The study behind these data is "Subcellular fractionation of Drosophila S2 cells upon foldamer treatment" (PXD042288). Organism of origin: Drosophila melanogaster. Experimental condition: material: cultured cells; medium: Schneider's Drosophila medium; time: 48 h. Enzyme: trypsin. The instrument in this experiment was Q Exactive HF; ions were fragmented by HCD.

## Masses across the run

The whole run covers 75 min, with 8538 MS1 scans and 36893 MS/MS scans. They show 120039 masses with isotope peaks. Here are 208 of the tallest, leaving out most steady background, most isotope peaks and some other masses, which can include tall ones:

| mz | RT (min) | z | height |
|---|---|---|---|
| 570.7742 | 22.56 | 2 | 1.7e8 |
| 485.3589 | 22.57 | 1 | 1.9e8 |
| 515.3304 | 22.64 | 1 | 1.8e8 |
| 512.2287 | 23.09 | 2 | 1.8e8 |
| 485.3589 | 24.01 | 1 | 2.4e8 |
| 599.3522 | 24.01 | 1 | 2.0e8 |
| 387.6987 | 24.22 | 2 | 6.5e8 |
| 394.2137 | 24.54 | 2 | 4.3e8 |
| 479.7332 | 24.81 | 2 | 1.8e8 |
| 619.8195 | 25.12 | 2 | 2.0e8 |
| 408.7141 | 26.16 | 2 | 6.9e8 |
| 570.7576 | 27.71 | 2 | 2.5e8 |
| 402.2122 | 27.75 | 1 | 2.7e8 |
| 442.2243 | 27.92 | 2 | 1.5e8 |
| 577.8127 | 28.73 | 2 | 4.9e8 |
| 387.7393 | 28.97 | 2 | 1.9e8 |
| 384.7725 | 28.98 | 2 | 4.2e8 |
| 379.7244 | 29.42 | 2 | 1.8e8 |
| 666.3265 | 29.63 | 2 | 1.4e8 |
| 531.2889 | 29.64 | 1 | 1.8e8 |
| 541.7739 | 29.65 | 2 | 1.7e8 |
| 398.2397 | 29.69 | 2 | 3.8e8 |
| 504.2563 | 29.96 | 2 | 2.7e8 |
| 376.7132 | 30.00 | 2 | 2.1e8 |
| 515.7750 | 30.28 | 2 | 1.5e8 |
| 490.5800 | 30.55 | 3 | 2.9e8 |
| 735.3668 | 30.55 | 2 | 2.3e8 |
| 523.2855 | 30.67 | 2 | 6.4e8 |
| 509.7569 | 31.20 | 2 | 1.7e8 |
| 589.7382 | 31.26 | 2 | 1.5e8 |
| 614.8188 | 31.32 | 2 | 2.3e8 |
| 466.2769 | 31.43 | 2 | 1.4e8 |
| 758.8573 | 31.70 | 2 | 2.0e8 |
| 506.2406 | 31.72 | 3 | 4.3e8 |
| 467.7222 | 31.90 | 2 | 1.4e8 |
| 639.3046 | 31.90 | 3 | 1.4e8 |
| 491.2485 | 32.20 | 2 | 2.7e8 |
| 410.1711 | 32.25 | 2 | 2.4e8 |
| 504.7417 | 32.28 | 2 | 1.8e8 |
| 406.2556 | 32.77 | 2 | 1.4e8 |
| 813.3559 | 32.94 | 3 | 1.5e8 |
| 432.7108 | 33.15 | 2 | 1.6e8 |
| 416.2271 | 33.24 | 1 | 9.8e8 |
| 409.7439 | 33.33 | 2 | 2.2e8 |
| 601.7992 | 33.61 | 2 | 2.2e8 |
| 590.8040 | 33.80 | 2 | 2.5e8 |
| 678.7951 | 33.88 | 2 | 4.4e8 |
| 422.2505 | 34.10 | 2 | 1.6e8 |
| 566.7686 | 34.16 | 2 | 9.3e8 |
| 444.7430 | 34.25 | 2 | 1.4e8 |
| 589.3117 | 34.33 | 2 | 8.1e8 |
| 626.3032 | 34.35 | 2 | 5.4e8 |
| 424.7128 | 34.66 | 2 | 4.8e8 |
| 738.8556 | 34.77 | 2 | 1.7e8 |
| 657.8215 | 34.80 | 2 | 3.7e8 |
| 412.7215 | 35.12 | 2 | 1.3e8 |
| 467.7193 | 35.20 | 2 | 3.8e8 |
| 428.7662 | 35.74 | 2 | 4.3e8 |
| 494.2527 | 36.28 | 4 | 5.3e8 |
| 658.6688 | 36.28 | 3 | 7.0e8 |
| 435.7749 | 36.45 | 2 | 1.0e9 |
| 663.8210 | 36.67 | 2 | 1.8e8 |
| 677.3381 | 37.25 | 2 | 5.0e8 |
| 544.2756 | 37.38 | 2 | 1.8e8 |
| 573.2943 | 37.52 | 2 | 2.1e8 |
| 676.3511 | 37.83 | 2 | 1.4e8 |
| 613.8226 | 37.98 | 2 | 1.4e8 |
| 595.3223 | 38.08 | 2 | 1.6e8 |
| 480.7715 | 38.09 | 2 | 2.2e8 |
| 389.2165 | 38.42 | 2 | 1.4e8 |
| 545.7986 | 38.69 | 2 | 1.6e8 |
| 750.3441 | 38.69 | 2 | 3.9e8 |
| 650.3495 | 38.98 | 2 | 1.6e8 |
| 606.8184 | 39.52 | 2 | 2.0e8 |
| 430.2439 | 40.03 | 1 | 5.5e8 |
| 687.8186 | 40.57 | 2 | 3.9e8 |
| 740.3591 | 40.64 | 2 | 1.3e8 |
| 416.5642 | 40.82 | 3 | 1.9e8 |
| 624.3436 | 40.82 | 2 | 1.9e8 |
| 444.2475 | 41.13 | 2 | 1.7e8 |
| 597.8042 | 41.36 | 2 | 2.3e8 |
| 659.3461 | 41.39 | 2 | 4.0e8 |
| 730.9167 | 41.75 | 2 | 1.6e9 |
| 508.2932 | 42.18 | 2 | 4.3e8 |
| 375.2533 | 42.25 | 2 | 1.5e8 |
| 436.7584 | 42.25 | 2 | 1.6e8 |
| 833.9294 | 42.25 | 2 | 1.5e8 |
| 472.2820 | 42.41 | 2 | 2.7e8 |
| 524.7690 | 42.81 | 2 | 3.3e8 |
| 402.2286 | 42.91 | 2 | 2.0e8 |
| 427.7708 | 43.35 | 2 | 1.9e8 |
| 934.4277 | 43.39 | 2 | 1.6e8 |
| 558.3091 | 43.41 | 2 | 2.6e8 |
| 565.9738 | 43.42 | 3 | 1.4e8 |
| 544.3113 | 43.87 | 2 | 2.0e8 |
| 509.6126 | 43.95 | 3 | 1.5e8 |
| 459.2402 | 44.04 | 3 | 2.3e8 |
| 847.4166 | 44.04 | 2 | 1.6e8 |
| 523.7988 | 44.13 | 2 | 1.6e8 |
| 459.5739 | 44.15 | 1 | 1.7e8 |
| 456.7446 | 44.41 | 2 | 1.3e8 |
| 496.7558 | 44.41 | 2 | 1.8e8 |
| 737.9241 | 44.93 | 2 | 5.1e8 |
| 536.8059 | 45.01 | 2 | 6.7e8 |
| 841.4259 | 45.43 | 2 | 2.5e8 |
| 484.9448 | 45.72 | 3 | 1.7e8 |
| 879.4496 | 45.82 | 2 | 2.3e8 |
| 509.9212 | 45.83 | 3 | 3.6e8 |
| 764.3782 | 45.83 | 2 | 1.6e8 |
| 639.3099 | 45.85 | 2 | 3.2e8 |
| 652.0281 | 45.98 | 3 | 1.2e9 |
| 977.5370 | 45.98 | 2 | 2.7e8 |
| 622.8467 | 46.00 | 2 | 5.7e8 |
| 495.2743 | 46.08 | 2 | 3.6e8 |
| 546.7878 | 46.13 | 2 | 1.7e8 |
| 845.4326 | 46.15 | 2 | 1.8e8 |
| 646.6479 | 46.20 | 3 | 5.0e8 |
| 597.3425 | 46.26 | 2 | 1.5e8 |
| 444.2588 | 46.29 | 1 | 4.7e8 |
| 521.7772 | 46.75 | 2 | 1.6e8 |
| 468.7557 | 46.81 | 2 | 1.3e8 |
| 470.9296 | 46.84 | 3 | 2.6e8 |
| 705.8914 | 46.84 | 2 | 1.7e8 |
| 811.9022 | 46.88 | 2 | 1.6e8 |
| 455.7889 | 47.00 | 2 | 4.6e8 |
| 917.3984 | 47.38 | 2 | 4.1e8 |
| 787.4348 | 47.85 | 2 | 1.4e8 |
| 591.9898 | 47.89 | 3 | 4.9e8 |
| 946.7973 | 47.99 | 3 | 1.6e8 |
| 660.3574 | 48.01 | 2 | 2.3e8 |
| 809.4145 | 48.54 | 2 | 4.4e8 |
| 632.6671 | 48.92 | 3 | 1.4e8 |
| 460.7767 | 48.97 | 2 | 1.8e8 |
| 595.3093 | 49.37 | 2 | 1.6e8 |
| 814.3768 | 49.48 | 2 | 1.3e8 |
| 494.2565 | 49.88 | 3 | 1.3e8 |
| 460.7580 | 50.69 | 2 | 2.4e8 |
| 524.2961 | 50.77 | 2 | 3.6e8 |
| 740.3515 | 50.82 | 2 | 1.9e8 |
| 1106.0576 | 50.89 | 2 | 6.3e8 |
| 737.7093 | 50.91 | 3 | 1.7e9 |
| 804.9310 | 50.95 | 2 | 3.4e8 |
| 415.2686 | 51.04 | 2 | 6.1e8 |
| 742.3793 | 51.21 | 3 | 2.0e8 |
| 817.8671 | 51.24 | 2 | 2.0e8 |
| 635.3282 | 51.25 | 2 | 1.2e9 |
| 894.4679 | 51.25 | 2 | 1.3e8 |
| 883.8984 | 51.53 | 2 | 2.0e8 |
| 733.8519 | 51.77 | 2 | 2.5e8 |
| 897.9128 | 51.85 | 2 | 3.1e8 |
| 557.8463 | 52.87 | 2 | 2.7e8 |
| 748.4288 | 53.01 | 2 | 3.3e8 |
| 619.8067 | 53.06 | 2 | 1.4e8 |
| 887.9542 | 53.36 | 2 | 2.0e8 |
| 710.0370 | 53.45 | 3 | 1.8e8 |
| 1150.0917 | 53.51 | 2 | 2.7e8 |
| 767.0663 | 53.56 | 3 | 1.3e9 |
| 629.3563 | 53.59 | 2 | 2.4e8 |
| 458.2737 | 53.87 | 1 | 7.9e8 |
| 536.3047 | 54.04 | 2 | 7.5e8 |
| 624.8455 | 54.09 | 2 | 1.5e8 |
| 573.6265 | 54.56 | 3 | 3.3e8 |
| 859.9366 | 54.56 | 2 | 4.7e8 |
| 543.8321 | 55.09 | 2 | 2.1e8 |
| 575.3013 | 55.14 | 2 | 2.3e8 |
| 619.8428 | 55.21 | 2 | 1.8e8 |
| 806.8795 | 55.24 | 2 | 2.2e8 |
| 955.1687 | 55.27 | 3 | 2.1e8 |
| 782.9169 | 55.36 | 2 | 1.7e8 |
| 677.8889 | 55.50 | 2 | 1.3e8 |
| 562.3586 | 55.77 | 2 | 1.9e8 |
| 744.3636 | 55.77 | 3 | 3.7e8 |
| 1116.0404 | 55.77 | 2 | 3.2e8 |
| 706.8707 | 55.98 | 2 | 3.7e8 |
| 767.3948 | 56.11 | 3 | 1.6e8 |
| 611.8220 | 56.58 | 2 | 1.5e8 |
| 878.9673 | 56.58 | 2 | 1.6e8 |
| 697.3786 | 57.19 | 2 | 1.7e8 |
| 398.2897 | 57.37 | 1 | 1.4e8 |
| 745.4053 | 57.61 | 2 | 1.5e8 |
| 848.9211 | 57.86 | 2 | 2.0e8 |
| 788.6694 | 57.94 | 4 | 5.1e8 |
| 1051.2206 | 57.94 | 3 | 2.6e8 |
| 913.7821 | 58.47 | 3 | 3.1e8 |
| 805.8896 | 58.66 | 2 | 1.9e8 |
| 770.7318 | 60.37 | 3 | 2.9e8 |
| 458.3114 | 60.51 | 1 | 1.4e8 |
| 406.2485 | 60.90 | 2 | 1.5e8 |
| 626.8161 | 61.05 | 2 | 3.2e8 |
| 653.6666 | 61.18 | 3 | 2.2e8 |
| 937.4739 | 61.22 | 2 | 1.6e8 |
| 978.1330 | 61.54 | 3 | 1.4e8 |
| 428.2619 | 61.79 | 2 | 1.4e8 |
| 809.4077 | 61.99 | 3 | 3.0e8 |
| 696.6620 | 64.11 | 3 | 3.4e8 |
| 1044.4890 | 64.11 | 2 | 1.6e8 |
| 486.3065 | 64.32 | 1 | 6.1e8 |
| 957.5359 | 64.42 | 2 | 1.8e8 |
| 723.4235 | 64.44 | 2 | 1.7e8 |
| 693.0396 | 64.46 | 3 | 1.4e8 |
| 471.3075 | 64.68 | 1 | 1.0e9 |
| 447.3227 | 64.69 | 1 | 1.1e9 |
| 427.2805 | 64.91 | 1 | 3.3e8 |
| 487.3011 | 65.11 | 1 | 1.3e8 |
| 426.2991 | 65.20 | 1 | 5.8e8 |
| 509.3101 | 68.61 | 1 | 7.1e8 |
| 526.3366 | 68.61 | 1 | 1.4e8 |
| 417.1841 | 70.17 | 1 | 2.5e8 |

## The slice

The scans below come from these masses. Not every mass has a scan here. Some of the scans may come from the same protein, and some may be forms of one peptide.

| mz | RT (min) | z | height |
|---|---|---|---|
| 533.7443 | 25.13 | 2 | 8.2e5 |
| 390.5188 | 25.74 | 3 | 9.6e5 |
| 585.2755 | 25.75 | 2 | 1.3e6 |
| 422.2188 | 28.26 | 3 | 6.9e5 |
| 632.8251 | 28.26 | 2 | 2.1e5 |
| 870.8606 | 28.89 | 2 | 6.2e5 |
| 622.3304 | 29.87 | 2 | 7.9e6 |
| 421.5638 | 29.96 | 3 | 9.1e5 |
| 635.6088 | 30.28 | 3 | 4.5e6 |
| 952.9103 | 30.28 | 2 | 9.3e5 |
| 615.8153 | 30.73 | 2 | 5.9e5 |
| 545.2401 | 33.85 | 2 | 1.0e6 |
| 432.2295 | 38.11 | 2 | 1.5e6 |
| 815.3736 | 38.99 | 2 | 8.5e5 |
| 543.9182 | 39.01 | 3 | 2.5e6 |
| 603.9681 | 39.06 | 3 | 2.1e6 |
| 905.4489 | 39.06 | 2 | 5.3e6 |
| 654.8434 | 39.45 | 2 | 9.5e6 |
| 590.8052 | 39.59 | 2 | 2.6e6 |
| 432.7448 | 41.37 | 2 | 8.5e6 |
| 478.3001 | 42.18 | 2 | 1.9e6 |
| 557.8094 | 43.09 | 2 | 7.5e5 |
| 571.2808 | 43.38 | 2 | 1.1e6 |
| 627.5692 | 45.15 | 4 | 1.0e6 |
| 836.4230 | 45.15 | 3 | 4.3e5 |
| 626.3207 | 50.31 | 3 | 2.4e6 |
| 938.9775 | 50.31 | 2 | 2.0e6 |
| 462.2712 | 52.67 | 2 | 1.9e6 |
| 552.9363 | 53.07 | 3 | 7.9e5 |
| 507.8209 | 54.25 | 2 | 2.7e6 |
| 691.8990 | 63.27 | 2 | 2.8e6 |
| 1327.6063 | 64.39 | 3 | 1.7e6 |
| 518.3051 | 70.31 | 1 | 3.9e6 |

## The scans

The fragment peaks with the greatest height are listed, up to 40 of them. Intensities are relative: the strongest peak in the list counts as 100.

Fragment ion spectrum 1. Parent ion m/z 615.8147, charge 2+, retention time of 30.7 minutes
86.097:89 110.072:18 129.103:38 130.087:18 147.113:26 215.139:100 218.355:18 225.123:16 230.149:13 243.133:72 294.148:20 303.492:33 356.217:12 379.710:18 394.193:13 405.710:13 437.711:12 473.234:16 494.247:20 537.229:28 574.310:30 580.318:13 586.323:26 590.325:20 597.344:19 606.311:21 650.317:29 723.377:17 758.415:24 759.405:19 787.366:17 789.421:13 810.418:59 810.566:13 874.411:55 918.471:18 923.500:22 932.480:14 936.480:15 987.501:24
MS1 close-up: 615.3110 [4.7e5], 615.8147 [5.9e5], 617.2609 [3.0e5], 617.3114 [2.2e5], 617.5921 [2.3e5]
Assignment: ELISHLNEM(+15.99)K with an M+1 precursor (prob. 0.99)
From: RE02581p (Nrd1, Q5U158)
Fragment annotation: 86.097 L/I immonium | 110.072 H immonium | 129.103 y1-H2O | 130.087 y1-NH3 | 147.113 y1 | 215.139 a2 | 225.123 b2-H2O | 230.149 y2-CH4SO | 243.133 b2 | 294.148 y2 | 356.217 b3 | 394.193 y6(2+) | 405.710 y7-CH4SO(2+) | 437.711 y7(2+) | 473.234 y4-CH4SO | 494.247 y8(2+) | 537.229 y4 | 586.323 y5-CH4SO | 606.311 p-H2O(2+) | 650.317 y5 | 723.377 y6-CH4SO | 787.366 y6 | 789.421 b7-H2O | 874.411 y7 | 918.471 b8-H2O | 923.500 y8-CH4SO | 936.480 b8 | 987.501 y8

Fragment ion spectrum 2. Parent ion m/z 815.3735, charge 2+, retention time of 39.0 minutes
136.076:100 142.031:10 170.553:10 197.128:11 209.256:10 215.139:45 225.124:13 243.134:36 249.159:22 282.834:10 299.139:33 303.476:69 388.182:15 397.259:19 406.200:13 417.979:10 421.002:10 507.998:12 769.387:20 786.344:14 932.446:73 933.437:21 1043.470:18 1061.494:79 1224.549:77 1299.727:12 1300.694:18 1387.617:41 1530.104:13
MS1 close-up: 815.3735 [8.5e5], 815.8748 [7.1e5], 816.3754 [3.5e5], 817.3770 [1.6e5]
Assignment: ELYYEYNEEHLK (prob. 0.99)
From: RE02581p (Nrd1, Q5U158)
Fragment annotation: 136.076 Y immonium | 215.139 a2 | 225.124 b2-H2O | 243.134 b2 | 388.182 b3-H2O | 397.259 y3 | 406.200 b3 | 769.387 y6 | 932.446 y7 | 1043.470 y8-H2O | 1061.494 y8 | 1224.549 y9 | 1387.617 y10

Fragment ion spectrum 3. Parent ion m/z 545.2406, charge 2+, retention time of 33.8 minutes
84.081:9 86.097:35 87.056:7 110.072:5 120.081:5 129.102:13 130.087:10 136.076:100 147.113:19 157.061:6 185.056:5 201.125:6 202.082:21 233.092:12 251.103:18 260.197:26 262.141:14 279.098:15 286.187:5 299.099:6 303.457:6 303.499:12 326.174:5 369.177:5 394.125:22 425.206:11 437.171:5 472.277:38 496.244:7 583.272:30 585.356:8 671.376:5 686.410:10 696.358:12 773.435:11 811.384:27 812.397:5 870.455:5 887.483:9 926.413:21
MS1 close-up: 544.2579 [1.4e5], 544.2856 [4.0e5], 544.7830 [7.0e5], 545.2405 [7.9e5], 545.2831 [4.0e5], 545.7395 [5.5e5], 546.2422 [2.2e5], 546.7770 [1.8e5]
Assignment: YDDISAYDK (prob. 0.99)
From: RE02581p (Nrd1, Q5U158)
Fragment annotation: 84.081 K-NH3 immonium | 86.097 L/I immonium | 129.102 y1-H2O | 130.087 y1-NH3 | 136.076 Y immonium | 147.113 y1 | 201.125 int IS | 251.103 a2 | 262.141 y2 | 279.098 b2 | 394.125 b3 | 425.206 y3 | 437.171 int SAYD | 496.244 y4 | 583.272 y5 | 696.358 y6 | 811.384 y7 | 926.413 y8

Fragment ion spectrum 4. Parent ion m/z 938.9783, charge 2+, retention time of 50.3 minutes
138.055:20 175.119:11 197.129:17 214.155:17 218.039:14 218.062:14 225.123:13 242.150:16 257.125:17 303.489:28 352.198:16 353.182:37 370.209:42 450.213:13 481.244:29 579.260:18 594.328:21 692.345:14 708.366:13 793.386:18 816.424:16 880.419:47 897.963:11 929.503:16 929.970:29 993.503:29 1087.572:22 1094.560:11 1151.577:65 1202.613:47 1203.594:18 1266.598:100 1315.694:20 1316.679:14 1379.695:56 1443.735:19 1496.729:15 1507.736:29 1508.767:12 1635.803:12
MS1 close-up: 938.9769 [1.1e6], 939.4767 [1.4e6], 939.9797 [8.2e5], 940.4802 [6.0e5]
Assignment: QLQQIDGTLSTIEM(+15.99)QR (prob. 0.99)
From: Charged multivesicular body protein 4 (shrb, Q8T0Q4)
Fragment annotation: 175.119 y1 | 214.155 a2 | 225.123 b2-NH3 | 242.150 b2 | 257.125 int QQ | 352.198 b3-H2O | 353.182 b3-NH3 | 370.209 b3 | 450.213 y3 | 481.244 b4-NH3 | 579.260 y4 | 594.328 b5-NH3 | 692.345 y5 | 708.366 b6-H2O | 793.386 y6 | 816.424 y7-CH4SO | 880.419 y7 | 929.503 y8-CH4SO | 929.970 p-H2O(2+) | 993.503 y8 | 1087.572 y10-CH4SO | 1094.560 y9 | 1151.577 y10 | 1266.598 y11 | 1315.694 y12-CH4SO | 1379.695 y12 | 1443.735 y13-CH4SO | 1507.736 y13 | 1635.803 y14

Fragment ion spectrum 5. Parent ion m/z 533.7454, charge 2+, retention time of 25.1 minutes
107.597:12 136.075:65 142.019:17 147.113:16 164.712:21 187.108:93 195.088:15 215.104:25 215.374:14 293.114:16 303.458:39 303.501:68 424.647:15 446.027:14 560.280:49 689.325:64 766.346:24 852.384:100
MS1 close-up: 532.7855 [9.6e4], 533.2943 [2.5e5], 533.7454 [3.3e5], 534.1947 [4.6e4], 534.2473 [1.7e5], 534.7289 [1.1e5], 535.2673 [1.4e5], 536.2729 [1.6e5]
Assignment: DVYEEQQR (prob. 0.90)
From: RE02581p (Nrd1, Q5U158)
Fragment annotation: 136.075 Y immonium | 187.108 a2 | 215.104 b2 | 293.114 int YE | 560.280 y4 | 689.325 y5 | 852.384 y6

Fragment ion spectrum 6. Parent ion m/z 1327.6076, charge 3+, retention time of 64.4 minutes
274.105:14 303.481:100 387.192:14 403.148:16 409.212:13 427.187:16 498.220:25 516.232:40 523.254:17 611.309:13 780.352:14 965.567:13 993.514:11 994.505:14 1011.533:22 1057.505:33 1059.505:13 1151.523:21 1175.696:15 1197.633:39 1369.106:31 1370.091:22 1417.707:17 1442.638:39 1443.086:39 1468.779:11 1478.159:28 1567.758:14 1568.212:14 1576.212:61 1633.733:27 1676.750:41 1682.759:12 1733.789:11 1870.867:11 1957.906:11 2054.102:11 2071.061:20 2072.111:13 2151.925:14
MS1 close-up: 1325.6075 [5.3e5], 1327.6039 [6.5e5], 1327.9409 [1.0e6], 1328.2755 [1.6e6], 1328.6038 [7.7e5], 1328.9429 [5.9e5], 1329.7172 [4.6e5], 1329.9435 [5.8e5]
Assignment: EISDAISNPVAFGADLDDEDLERELDELEQENFDK (prob. 0.90)
From: Charged multivesicular body protein 4 (shrb, Q8T0Q4)
Fragment annotation: 274.105 int SDA | 409.212 y3 | 427.187 b4-H2O | 498.220 b5-H2O | 516.232 b5 | 523.254 y4 | 611.309 b6-H2O | 780.352 y6 | 1151.523 y9 | 1369.106 y23(2+) | 1442.638 y24(2+) | 1478.159 y25(2+) | 1576.212 y27(2+) | 1676.750 y29(2+)

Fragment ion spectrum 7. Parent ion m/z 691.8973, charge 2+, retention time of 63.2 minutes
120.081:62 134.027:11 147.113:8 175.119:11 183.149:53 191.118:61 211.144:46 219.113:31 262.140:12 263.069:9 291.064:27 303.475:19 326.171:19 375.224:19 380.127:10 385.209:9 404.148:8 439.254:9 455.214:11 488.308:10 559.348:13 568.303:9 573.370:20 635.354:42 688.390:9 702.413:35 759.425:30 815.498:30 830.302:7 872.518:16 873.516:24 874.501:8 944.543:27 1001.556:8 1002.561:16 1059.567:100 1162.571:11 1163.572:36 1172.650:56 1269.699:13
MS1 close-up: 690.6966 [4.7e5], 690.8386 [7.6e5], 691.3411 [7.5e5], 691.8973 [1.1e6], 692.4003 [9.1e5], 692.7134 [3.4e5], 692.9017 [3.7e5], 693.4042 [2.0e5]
Assignment: LPIDELESLVVR (prob. 0.99)
From: RE02581p (Nrd1, Q5U158)
Fragment annotation: 175.119 y1 | 183.149 a2 | 211.144 b2 | 326.171 int PID | 439.254 b4 | 455.214 int PIDE | 568.303 b5 | 573.370 y5 | 635.354 y11(2+) | 702.413 y6 | 815.498 y7 | 944.543 y8 | 1059.567 y9 | 1172.650 y10 | 1269.699 y11

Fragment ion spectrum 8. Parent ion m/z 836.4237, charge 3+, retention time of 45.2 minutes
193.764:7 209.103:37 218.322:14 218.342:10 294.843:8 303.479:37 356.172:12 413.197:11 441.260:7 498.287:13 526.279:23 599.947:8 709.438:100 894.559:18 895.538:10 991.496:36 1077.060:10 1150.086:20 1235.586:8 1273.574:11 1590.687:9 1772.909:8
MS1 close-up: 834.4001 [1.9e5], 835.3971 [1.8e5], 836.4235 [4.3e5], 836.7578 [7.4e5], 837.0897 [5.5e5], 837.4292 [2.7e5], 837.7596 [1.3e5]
Assignment: AHFGLPSVESEDNTEGKPPIQVR (prob. 0.90)
From: Adaptor protein complex 1, mu subunit (AP-1mu, O62531)
Fragment annotation: 209.103 b2 | 356.172 b3 | 413.197 b4 | 498.287 a5 | 526.279 b5 | 709.438 y6 | 894.559 y8 | 991.496 y18(2+) | 1150.086 y21(2+)

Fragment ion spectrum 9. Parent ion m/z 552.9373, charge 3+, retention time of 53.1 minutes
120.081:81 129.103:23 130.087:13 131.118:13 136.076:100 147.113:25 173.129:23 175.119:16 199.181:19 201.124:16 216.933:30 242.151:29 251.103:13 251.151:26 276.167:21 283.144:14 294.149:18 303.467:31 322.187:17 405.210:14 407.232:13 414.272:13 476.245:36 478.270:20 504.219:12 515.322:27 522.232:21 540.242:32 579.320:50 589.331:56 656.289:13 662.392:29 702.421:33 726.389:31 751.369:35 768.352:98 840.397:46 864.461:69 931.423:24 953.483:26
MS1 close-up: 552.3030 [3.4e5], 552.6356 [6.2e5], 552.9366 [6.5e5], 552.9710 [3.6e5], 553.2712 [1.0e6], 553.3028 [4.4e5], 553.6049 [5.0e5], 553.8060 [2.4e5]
Assignment: HLDSSLDYFTALM(+15.99)K (prob. 0.99)
From: RE02581p (Nrd1, Q5U158)
Fragment annotation: 120.081 F immonium | 129.103 y1-H2O | 130.087 y1-NH3 | 136.076 Y immonium | 147.113 y1 | 173.129 int SL-CO | 201.124 int SL | 251.151 b2 | 294.149 y2 | 407.232 y3 | 414.272 y4-CH4SO | 478.270 y4 | 515.322 y5-CH4SO | 522.232 b5-H2O | 540.242 b5 | 579.320 y5 | 662.392 y6-CH4SO | 726.389 y6 | 751.369 y13-H2O(2+) | 768.352 b7 | 931.423 b8
Another precursor seems to contribute: FAHENGIALIIAETR, charge 3, m/z 552.30; its peaks: 175.119 y1 | 276.167 y2 | 405.210 y3 | 476.245 y4 | 589.331 y5 | 702.421 y6 | 840.397 b8 | 953.483 b9

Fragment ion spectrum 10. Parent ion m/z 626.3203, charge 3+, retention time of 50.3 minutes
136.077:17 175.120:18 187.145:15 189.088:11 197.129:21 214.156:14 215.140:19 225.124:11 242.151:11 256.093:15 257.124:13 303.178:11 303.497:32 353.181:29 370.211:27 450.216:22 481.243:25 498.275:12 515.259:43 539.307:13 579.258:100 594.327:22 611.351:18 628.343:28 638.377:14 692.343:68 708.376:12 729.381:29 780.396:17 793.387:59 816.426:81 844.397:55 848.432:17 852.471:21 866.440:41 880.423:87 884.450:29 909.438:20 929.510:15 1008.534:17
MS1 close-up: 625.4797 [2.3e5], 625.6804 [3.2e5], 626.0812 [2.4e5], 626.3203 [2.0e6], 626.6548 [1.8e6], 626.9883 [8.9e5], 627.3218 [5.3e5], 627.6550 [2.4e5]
The same neutral mass as scan 4, at another charge and at about the same time. Recurring here: scan 4's b2, b3, y1, y3, y4, y5, y6 and y7.
Assignment: QLQQIDGTLSTIEM(+15.99)QR (prob. 0.99)
From: Charged multivesicular body protein 4 (shrb, Q8T0Q4)
Fragment annotation: 175.120 y1 | 187.145 int TL-CO | 189.088 int ST | 197.129 int TL-H2O | 214.156 a2 | 215.140 int TL | 225.124 b2-NH3 | 242.151 b2 | 257.124 int QQ | 303.178 y2 | 353.181 b3-NH3 | 370.211 b3 | 450.216 y3 | 481.243 b4-NH3 | 498.275 b4 | 515.259 y4-CH4SO | 579.258 y4 | 594.327 b5-NH3 | 611.351 b5 | 628.343 y5-CH4SO | 692.343 y5 | 708.376 b6-H2O | 793.387 y6 | 816.426 y7-CH4SO | 866.440 b8-H2O | 880.423 y7 | 884.450 b8 | 929.510 y8-CH4SO

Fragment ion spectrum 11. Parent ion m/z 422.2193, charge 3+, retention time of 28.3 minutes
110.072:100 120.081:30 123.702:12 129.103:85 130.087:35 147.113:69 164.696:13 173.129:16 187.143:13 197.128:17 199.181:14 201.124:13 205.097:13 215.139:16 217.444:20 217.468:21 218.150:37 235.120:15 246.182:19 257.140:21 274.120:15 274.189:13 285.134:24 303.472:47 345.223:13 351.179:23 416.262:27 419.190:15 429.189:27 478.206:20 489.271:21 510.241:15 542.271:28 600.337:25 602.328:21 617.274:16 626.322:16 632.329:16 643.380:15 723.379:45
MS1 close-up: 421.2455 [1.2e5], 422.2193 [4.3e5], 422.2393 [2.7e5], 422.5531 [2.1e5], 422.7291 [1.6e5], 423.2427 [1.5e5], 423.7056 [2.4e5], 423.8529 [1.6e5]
Assignment: HFSGIPHNEVK (prob. 0.99)
From: RE02581p (Nrd1, Q5U158)
Fragment annotation: 110.072 H immonium | 120.081 F immonium | 129.103 y1-H2O | 130.087 y1-NH3 | 147.113 y1 | 235.120 int PH | 246.182 y2 | 257.140 a2 | 285.134 b2 | 429.189 b4 | 478.206 int PHNE | 489.271 y4 | 510.241 b9(2+) | 542.271 b5 | 626.322 y5 | 723.379 y6

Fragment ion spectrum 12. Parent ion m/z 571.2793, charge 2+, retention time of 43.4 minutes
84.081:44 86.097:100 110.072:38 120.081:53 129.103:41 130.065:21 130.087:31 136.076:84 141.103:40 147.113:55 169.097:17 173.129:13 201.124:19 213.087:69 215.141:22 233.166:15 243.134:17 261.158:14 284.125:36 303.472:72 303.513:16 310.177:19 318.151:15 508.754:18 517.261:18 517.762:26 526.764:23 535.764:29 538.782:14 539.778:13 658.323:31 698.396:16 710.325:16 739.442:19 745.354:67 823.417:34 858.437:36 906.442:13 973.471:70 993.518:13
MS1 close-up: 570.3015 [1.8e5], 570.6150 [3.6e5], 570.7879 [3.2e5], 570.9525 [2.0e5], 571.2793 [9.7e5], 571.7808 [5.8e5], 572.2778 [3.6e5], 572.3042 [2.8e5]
Assignment: APDLSSFNYK (prob. 0.99)
From: RE02581p (Nrd1, Q5U158)
Fragment annotation: 84.081 K-NH3 immonium | 86.097 L/I immonium | 120.081 F immonium | 129.103 y1-H2O | 130.087 y1-NH3 | 136.076 Y immonium | 141.103 a2 | 147.113 y1 | 169.097 b2 | 173.129 int LS-CO | 201.124 int LS | 213.087 int PD | 284.125 b3 | 310.177 y2 | 526.764 y9-H2O(2+) | 535.764 y9(2+) | 658.323 y5 | 745.354 y6 | 858.437 y7 | 973.471 y8

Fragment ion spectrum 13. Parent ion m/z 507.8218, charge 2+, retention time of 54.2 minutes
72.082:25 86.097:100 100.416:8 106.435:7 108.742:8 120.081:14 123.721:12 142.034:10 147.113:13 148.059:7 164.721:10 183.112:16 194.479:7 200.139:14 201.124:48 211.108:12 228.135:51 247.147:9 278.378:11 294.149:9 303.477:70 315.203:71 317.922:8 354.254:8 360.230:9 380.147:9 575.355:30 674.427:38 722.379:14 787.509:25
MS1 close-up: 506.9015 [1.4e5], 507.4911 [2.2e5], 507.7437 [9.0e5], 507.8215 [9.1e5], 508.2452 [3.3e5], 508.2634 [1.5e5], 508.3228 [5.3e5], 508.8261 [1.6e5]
Assignment: LNIVFLPAK (prob. 0.99)
From: RE02581p (Nrd1, Q5U158)
Fragment annotation: 72.082 V immonium | 86.097 L/I immonium | 120.081 F immonium | 147.113 y1 | 200.139 a2 | 201.124 y2-NH3 | 211.108 b2-NH3 | 228.135 b2 | 315.203 y3 | 360.230 int IVF | 575.355 y5 | 674.427 y6 | 787.509 y7

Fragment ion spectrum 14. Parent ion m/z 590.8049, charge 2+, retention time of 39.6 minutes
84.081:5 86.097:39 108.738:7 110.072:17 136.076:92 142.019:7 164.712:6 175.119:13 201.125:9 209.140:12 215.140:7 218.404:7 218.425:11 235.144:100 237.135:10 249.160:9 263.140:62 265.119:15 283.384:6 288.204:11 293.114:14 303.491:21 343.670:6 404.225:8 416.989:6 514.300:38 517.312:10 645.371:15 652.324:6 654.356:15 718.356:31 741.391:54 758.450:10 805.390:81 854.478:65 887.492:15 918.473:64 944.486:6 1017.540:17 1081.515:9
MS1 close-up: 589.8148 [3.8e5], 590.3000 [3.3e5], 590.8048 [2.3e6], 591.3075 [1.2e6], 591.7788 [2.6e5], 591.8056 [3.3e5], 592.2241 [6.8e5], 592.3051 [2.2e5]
Assignment: VYLSGM(+15.99)PELR (prob. 0.99)
From: Adaptor protein complex 1, mu subunit (AP-1mu, O62531)
Fragment annotation: 86.097 L/I immonium | 136.076 Y immonium | 175.119 y1 | 201.125 int LS | 235.144 a2 | 263.140 b2 | 288.204 y2 | 514.300 y4 | 654.356 y6-CH4SO | 718.356 y6 | 741.391 y7-CH4SO | 805.390 y7 | 854.478 y8-CH4SO | 918.473 y8 | 1017.540 y9-CH4SO

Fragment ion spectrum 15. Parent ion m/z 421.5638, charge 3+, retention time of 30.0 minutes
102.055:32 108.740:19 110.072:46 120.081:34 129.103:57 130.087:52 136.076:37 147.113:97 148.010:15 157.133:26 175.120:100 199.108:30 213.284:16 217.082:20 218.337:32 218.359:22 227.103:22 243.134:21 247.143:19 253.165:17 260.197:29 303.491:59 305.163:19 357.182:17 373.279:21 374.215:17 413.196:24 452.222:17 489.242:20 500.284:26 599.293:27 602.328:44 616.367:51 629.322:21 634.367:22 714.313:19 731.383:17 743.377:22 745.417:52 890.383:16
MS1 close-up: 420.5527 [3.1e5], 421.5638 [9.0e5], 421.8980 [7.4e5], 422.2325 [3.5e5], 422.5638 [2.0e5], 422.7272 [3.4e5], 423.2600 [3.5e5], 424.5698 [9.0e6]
Assignment: LRETENM(+15.99)LIK (prob. 0.99)
From: Charged multivesicular body protein 4 (shrb, Q8T0Q4)
Fragment annotation: 102.055 E immonium | 129.103 y1-H2O | 130.087 y1-NH3 | 147.113 y1 | 253.165 b2-NH3 | 260.197 y2 | 373.279 y3 | 374.215 int M(+15.99)LI | 500.284 b4 | 629.322 b5 | 634.367 y5 | 743.377 b6

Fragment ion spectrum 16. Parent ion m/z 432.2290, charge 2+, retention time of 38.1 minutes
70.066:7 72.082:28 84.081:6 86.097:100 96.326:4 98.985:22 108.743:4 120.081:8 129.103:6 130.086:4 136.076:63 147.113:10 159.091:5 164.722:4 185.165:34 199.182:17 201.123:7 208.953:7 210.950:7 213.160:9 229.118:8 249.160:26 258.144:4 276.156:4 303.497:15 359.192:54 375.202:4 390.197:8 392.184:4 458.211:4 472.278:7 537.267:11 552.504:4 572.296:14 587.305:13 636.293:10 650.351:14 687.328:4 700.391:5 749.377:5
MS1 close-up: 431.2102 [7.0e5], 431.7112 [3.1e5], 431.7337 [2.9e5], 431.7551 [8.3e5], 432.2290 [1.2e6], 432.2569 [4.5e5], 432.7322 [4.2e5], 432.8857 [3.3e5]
Assignment: YLDIPDK (prob. 0.99)
From: RE02581p (Nrd1, Q5U158)
Fragment annotation: 70.066 P immonium | 84.081 K-NH3 immonium | 86.097 L/I immonium | 129.103 y1-H2O | 130.086 y1-NH3 | 136.076 Y immonium | 147.113 y1 | 201.123 int LD-CO | 229.118 int LD | 249.160 a2 | 359.192 y3 | 392.184 b3 | 472.278 y4 | 587.305 y5 | 700.391 y6

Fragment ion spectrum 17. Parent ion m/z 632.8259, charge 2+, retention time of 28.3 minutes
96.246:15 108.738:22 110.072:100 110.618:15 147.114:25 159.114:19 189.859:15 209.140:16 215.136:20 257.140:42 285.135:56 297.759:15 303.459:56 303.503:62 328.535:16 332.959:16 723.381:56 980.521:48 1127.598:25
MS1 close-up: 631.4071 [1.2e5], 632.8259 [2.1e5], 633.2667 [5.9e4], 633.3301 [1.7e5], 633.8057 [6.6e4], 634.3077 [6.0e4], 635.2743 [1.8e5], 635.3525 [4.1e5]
Same neutral mass as scan 11, in a different charge state and at about the same time. The peaks in common include scan 11's b2, y1 and y6.
Assignment: HFSGIPHNEVK (prob. 0.90)
From: RE02581p (Nrd1, Q5U158)
Fragment annotation: 110.072 H immonium | 147.114 y1 | 257.140 a2 | 285.135 b2 | 723.381 y6 | 980.521 y9 | 1127.598 y10

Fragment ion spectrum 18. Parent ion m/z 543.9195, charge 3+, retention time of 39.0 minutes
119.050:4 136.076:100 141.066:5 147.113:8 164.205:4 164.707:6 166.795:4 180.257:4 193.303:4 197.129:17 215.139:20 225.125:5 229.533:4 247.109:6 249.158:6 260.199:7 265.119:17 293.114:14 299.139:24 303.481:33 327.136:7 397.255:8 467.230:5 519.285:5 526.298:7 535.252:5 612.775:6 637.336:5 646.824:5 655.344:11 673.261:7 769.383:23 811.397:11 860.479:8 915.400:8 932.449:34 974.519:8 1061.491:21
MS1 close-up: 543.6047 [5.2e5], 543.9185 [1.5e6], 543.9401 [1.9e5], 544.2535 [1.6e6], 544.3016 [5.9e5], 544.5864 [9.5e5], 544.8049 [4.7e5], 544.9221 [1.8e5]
The same neutral mass as scan 2, at another charge and at about the same time. Recurring here: scan 2's y3, y6, y7 and y8.
Assignment: ELYYEYNEEHLK (prob. 0.99)
From: RE02581p (Nrd1, Q5U158)
Fragment annotation: 136.076 Y immonium | 147.113 y1 | 215.139 a2 | 225.125 b2-H2O | 260.199 y2 | 265.119 int YE-CO | 293.114 int YE | 299.139 int YY-CO | 327.136 int YY | 397.255 y3 | 526.298 y4 | 612.775 y9(2+) | 637.336 y5-H2O | 655.344 y5 | 769.383 y6 | 932.449 y7 | 1061.491 y8

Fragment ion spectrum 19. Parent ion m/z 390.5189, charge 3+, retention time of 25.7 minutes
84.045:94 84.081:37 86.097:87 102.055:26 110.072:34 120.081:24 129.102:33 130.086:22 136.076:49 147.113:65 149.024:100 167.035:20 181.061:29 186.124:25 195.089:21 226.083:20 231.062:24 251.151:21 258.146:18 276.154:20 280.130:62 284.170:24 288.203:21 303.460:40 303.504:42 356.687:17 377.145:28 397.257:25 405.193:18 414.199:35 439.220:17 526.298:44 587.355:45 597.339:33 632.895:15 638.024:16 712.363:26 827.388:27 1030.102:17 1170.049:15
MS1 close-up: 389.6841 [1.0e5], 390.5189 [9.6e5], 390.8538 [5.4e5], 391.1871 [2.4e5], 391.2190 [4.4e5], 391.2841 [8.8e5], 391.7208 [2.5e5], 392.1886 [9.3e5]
Assignment: ENVDDAELHK (prob. 0.99)
From: RE02581p (Nrd1, Q5U158)
Fragment annotation: 84.045 E-H2O immonium | 84.081 K-NH3 immonium | 86.097 L/I immonium | 102.055 a1 | 110.072 H immonium | 129.102 y1-H2O | 130.086 y1-NH3 | 147.113 y1 | 226.083 b2-H2O | 284.170 y2 | 356.687 y6(2+) | 397.257 y3 | 405.193 y7-H2O(2+) | 414.199 y7(2+) | 526.298 y4 | 597.339 y5 | 712.363 y6 | 827.388 y7

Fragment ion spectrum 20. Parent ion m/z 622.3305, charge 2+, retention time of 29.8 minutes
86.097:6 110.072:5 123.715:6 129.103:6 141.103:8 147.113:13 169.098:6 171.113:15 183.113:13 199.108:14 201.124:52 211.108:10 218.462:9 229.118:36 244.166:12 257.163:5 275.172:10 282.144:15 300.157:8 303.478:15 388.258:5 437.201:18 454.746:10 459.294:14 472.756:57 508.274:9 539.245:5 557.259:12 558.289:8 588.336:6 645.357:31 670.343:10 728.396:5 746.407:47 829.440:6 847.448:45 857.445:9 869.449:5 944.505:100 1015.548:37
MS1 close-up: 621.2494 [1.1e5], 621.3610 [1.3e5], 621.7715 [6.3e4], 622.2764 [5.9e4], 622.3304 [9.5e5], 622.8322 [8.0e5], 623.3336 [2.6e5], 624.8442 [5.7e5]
Assignment: EVAPTTGEAIQK (prob. 0.99)
From: Charged multivesicular body protein 4 (shrb, Q8T0Q4)
Fragment annotation: 86.097 L/I immonium | 129.103 y1-H2O | 141.103 int AP-CO | 147.113 y1 | 169.098 int AP | 171.113 int VA | 199.108 int PT | 201.124 a2 | 211.108 b2-H2O | 229.118 b2 | 257.163 y2-H2O | 275.172 y2 | 282.144 b3-H2O | 300.157 b3 | 388.258 y3 | 459.294 y4 | 472.756 y9(2+) | 508.274 y10(2+) | 557.259 int PTTGEA | 588.336 y5 | 645.357 y6 | 728.396 y7-H2O | 746.407 y7 | 829.440 y8-H2O | 847.448 y8 | 944.505 y9 | 1015.548 y10

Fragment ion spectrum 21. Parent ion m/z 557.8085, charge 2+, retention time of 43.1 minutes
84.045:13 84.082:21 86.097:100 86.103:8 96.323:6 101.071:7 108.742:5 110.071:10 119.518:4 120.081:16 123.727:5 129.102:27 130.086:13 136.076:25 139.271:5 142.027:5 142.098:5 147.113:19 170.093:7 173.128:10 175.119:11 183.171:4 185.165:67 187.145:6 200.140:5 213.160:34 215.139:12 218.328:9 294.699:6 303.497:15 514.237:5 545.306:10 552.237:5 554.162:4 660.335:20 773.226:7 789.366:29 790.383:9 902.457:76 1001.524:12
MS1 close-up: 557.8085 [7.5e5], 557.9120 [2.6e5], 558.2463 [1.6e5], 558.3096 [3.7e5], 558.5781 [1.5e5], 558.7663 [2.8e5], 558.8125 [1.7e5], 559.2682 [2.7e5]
Assignment: IVLEDELQR (prob. 0.99)
From: DNA polymerase delta subunit 2 (PolD2, Q9W088)
Fragment annotation: 84.045 E-H2O immonium | 86.097 L/I immonium | 101.071 Q immonium | 175.119 y1 | 185.165 a2 | 213.160 b2 | 545.306 y4 | 660.335 y5 | 789.366 y6 | 902.457 y7 | 1001.524 y8

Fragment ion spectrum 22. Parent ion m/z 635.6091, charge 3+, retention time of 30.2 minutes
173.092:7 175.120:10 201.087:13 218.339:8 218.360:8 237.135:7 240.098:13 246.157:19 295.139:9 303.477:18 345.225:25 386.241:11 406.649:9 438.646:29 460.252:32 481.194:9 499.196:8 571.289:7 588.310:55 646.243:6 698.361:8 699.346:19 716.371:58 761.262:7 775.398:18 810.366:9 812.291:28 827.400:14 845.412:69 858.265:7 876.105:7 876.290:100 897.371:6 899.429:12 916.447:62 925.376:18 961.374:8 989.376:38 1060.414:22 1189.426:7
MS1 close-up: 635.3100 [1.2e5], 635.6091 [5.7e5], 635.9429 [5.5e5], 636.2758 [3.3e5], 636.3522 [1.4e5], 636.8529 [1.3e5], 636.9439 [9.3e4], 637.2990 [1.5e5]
Assignment: VHDM(+15.99)M(+15.99)DDIAEQQDVAR (prob. 0.99)
From: Charged multivesicular body protein 4 (shrb, Q8T0Q4)
Fragment annotation: 173.092 int AE-CO | 175.120 y1 | 201.087 int AE | 237.135 b2 | 246.157 y2 | 345.225 y3 | 438.646 b7(2+) | 460.252 y4 | 481.194 b4-H2O | 499.196 b4 | 571.289 y5-NH3 | 588.310 y5 | 646.243 b5 | 698.361 y6-H2O | 699.346 y6-NH3 | 716.371 y6 | 761.262 b6 | 812.291 b7-CH4SO | 827.400 y7-H2O | 845.412 y7 | 858.265 b7-H2O | 876.290 b7 | 899.429 y8-NH3 | 916.447 y8 | 925.376 b8-CH4SO | 961.374 a8 | 989.376 b8 | 1060.414 b9

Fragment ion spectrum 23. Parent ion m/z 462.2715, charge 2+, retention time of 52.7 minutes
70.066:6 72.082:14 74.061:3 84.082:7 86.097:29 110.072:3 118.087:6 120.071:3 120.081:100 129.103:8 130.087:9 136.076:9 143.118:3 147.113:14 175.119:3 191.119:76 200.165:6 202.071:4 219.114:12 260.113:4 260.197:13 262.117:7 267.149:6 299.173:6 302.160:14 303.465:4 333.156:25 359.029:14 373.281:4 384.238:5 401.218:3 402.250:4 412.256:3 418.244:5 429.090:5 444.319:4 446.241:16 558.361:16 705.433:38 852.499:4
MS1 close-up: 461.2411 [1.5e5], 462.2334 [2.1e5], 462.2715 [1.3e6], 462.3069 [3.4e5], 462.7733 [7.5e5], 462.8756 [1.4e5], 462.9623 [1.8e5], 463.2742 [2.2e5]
Assignment: AFFNALIK (prob. 0.99)
From: RE02581p (Nrd1, Q5U158)
Fragment annotation: 84.082 K-NH3 immonium | 86.097 L/I immonium | 120.081 F immonium | 129.103 y1-H2O | 130.087 y1-NH3 | 147.113 y1 | 191.119 a2 | 219.114 b2 | 260.197 y2 | 262.117 int FN | 299.173 int NAL | 333.156 int FNA | 373.281 y3 | 412.256 int NALI | 418.244 y7-NH3(2+) | 444.319 y4 | 446.241 int FNAL | 558.361 y5 | 705.433 y6 | 852.499 y7

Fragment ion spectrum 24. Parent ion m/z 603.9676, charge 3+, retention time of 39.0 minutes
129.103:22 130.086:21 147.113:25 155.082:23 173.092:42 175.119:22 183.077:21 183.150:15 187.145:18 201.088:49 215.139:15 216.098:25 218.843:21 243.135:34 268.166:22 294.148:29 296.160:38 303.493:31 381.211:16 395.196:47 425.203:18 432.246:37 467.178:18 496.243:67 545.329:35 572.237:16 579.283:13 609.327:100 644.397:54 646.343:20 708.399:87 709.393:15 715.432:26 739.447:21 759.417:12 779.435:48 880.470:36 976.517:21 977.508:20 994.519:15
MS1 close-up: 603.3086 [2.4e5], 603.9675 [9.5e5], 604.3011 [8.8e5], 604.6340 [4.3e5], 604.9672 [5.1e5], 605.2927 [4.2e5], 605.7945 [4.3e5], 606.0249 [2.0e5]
Assignment: EALESANTNTAVLTTM(+15.99)K (prob. 0.99)
From: Charged multivesicular body protein 4 (shrb, Q8T0Q4)
Fragment annotation: 129.103 y1-H2O | 130.086 y1-NH3 | 147.113 y1 | 173.092 a2 | 183.077 b2-H2O | 187.145 int LT-CO | 201.088 b2 | 215.139 int LT | 216.098 int NT | 243.135 int LE | 294.148 y2 | 296.160 b3-H2O | 381.211 y7-H2O(2+) | 395.196 y3 | 425.203 b4-H2O | 432.246 y4-CH4SO | 496.243 y4 | 545.329 y5-CH4SO | 609.327 y5 | 644.397 y6-CH4SO | 708.399 y6 | 715.432 y7-CH4SO | 779.435 y7 | 880.470 y8 | 976.517 y9-H2O | 977.508 y9-NH3 | 994.519 y9

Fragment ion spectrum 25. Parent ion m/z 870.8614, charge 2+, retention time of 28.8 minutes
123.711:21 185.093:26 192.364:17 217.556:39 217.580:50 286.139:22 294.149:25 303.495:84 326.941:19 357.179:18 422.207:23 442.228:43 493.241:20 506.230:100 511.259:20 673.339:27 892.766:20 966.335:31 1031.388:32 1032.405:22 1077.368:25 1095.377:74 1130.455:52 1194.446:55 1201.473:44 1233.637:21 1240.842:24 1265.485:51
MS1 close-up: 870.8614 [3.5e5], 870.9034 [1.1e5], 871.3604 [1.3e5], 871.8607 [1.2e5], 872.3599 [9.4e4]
Assignment: ATTTTAVEDDDDPDM(+15.99)K (prob. 0.90)
From: Charged multivesicular body protein 4 (shrb, Q8T0Q4)
Fragment annotation: 294.149 y2 | 357.179 b4-H2O | 442.228 y4-CH4SO | 506.230 y4 | 966.335 y8 | 1077.368 y9-H2O | 1095.377 y9 | 1130.455 y10-CH4SO | 1194.446 y10 | 1265.485 y11

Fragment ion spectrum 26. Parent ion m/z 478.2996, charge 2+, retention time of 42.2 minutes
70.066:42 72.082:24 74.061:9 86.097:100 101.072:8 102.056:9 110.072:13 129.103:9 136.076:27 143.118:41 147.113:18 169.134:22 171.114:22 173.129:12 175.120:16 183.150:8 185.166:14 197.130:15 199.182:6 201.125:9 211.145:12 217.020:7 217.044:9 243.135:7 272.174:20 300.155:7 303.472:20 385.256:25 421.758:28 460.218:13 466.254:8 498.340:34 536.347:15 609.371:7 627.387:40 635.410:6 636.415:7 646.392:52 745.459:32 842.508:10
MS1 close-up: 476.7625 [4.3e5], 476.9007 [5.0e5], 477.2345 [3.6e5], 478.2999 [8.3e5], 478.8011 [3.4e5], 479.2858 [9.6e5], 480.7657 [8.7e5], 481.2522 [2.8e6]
Assignment: LPVGTSIIR (prob. 0.95)
From: RE02581p (Nrd1, Q5U158)
Fragment annotation: 70.066 P immonium | 72.082 V immonium | 74.061 T immonium | 86.097 L/I immonium | 169.134 int PV-CO | 173.129 int SI-CO | 175.120 y1 | 183.150 a2 | 197.130 int PV | 201.125 int SI | 211.145 b2 | 421.758 y8(2+) | 646.392 y6 | 745.459 y7 | 842.508 y8

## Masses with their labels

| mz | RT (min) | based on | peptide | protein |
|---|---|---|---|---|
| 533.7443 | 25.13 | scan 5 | DVYEEQQR | Nrd1 |
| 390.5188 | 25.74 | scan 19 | ENVDDAELHK | Nrd1 |
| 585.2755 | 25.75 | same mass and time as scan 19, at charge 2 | ENVDDAELHK | Nrd1 |
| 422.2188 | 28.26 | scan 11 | HFSGIPHNEVK | Nrd1 |
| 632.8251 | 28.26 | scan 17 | HFSGIPHNEVK | Nrd1 |
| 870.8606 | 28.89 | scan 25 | ATTTTAVEDDDDPDM(+15.99)K | shrb |
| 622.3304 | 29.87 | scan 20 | EVAPTTGEAIQK | shrb |
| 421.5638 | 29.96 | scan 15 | LRETENM(+15.99)LIK | shrb |
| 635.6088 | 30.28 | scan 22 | VHDM(+15.99)M(+15.99)DDIAEQQDVAR | shrb |
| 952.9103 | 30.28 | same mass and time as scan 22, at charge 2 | VHDM(+15.99)M(+15.99)DDIAEQQDVAR | shrb |
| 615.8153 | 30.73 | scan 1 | ELISHLNEM(+15.99)K with an M+1 precursor | Nrd1 |
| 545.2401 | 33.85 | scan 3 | YDDISAYDK | Nrd1 |
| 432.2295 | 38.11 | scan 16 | YLDIPDK | Nrd1 |
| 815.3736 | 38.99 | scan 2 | ELYYEYNEEHLK | Nrd1 |
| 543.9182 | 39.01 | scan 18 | ELYYEYNEEHLK | Nrd1 |
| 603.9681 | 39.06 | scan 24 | EALESANTNTAVLTTM(+15.99)K | shrb |
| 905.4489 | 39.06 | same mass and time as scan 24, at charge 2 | EALESANTNTAVLTTM(+15.99)K | shrb |
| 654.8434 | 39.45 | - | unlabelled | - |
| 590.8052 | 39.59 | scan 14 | VYLSGM(+15.99)PELR | AP-1mu |
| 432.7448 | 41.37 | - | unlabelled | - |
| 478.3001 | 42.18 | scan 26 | LPVGTSIIR | Nrd1 |
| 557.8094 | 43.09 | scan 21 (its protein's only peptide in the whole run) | IVLEDELQR | PolD2 (rests on one peptide) |
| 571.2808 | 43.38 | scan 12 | APDLSSFNYK | Nrd1 |
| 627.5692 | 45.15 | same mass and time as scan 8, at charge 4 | AHFGLPSVESEDNTEGKPPIQVR | AP-1mu |
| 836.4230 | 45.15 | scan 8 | AHFGLPSVESEDNTEGKPPIQVR | AP-1mu |
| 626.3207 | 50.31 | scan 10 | QLQQIDGTLSTIEM(+15.99)QR | shrb |
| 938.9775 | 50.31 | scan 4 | QLQQIDGTLSTIEM(+15.99)QR | shrb |
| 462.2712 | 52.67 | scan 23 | AFFNALIK | Nrd1 |
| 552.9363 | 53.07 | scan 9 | HLDSSLDYFTALM(+15.99)K | Nrd1 |
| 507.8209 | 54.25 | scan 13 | LNIVFLPAK | Nrd1 |
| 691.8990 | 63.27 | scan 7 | LPIDELESLVVR | Nrd1 |
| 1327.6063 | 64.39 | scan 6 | EISDAISNPVAFGADLDDEDLERELDELEQENFDK | shrb |
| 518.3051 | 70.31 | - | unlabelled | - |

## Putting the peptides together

- Scans 1, 2, 3, 5, 7, 9, 11, 12, 13, 16, 17, 18, 19, 23 and 26: 13 peptides of RE02581p (Nrd1, Q5U158). These scans cover residues 49-55, 207-220, 278-287, 310-342, 465-472, 510-531, 542-550, 733-740, 831-839 and 1094-1102 of its 1147 residues.
- Scans 4, 6, 10, 15, 20, 22, 24 and 25: 7 peptides of Charged multivesicular body protein 4 (shrb, Q8T0Q4). These scans cover residues 13-34, 74-106, 124-174 and 204-219 of its 226 residues.
- Scans 8 and 14: 2 peptides of Adaptor protein complex 1, mu subunit (AP-1mu, O62531). These scans cover residues 204-213 and 360-382 of its 426 residues.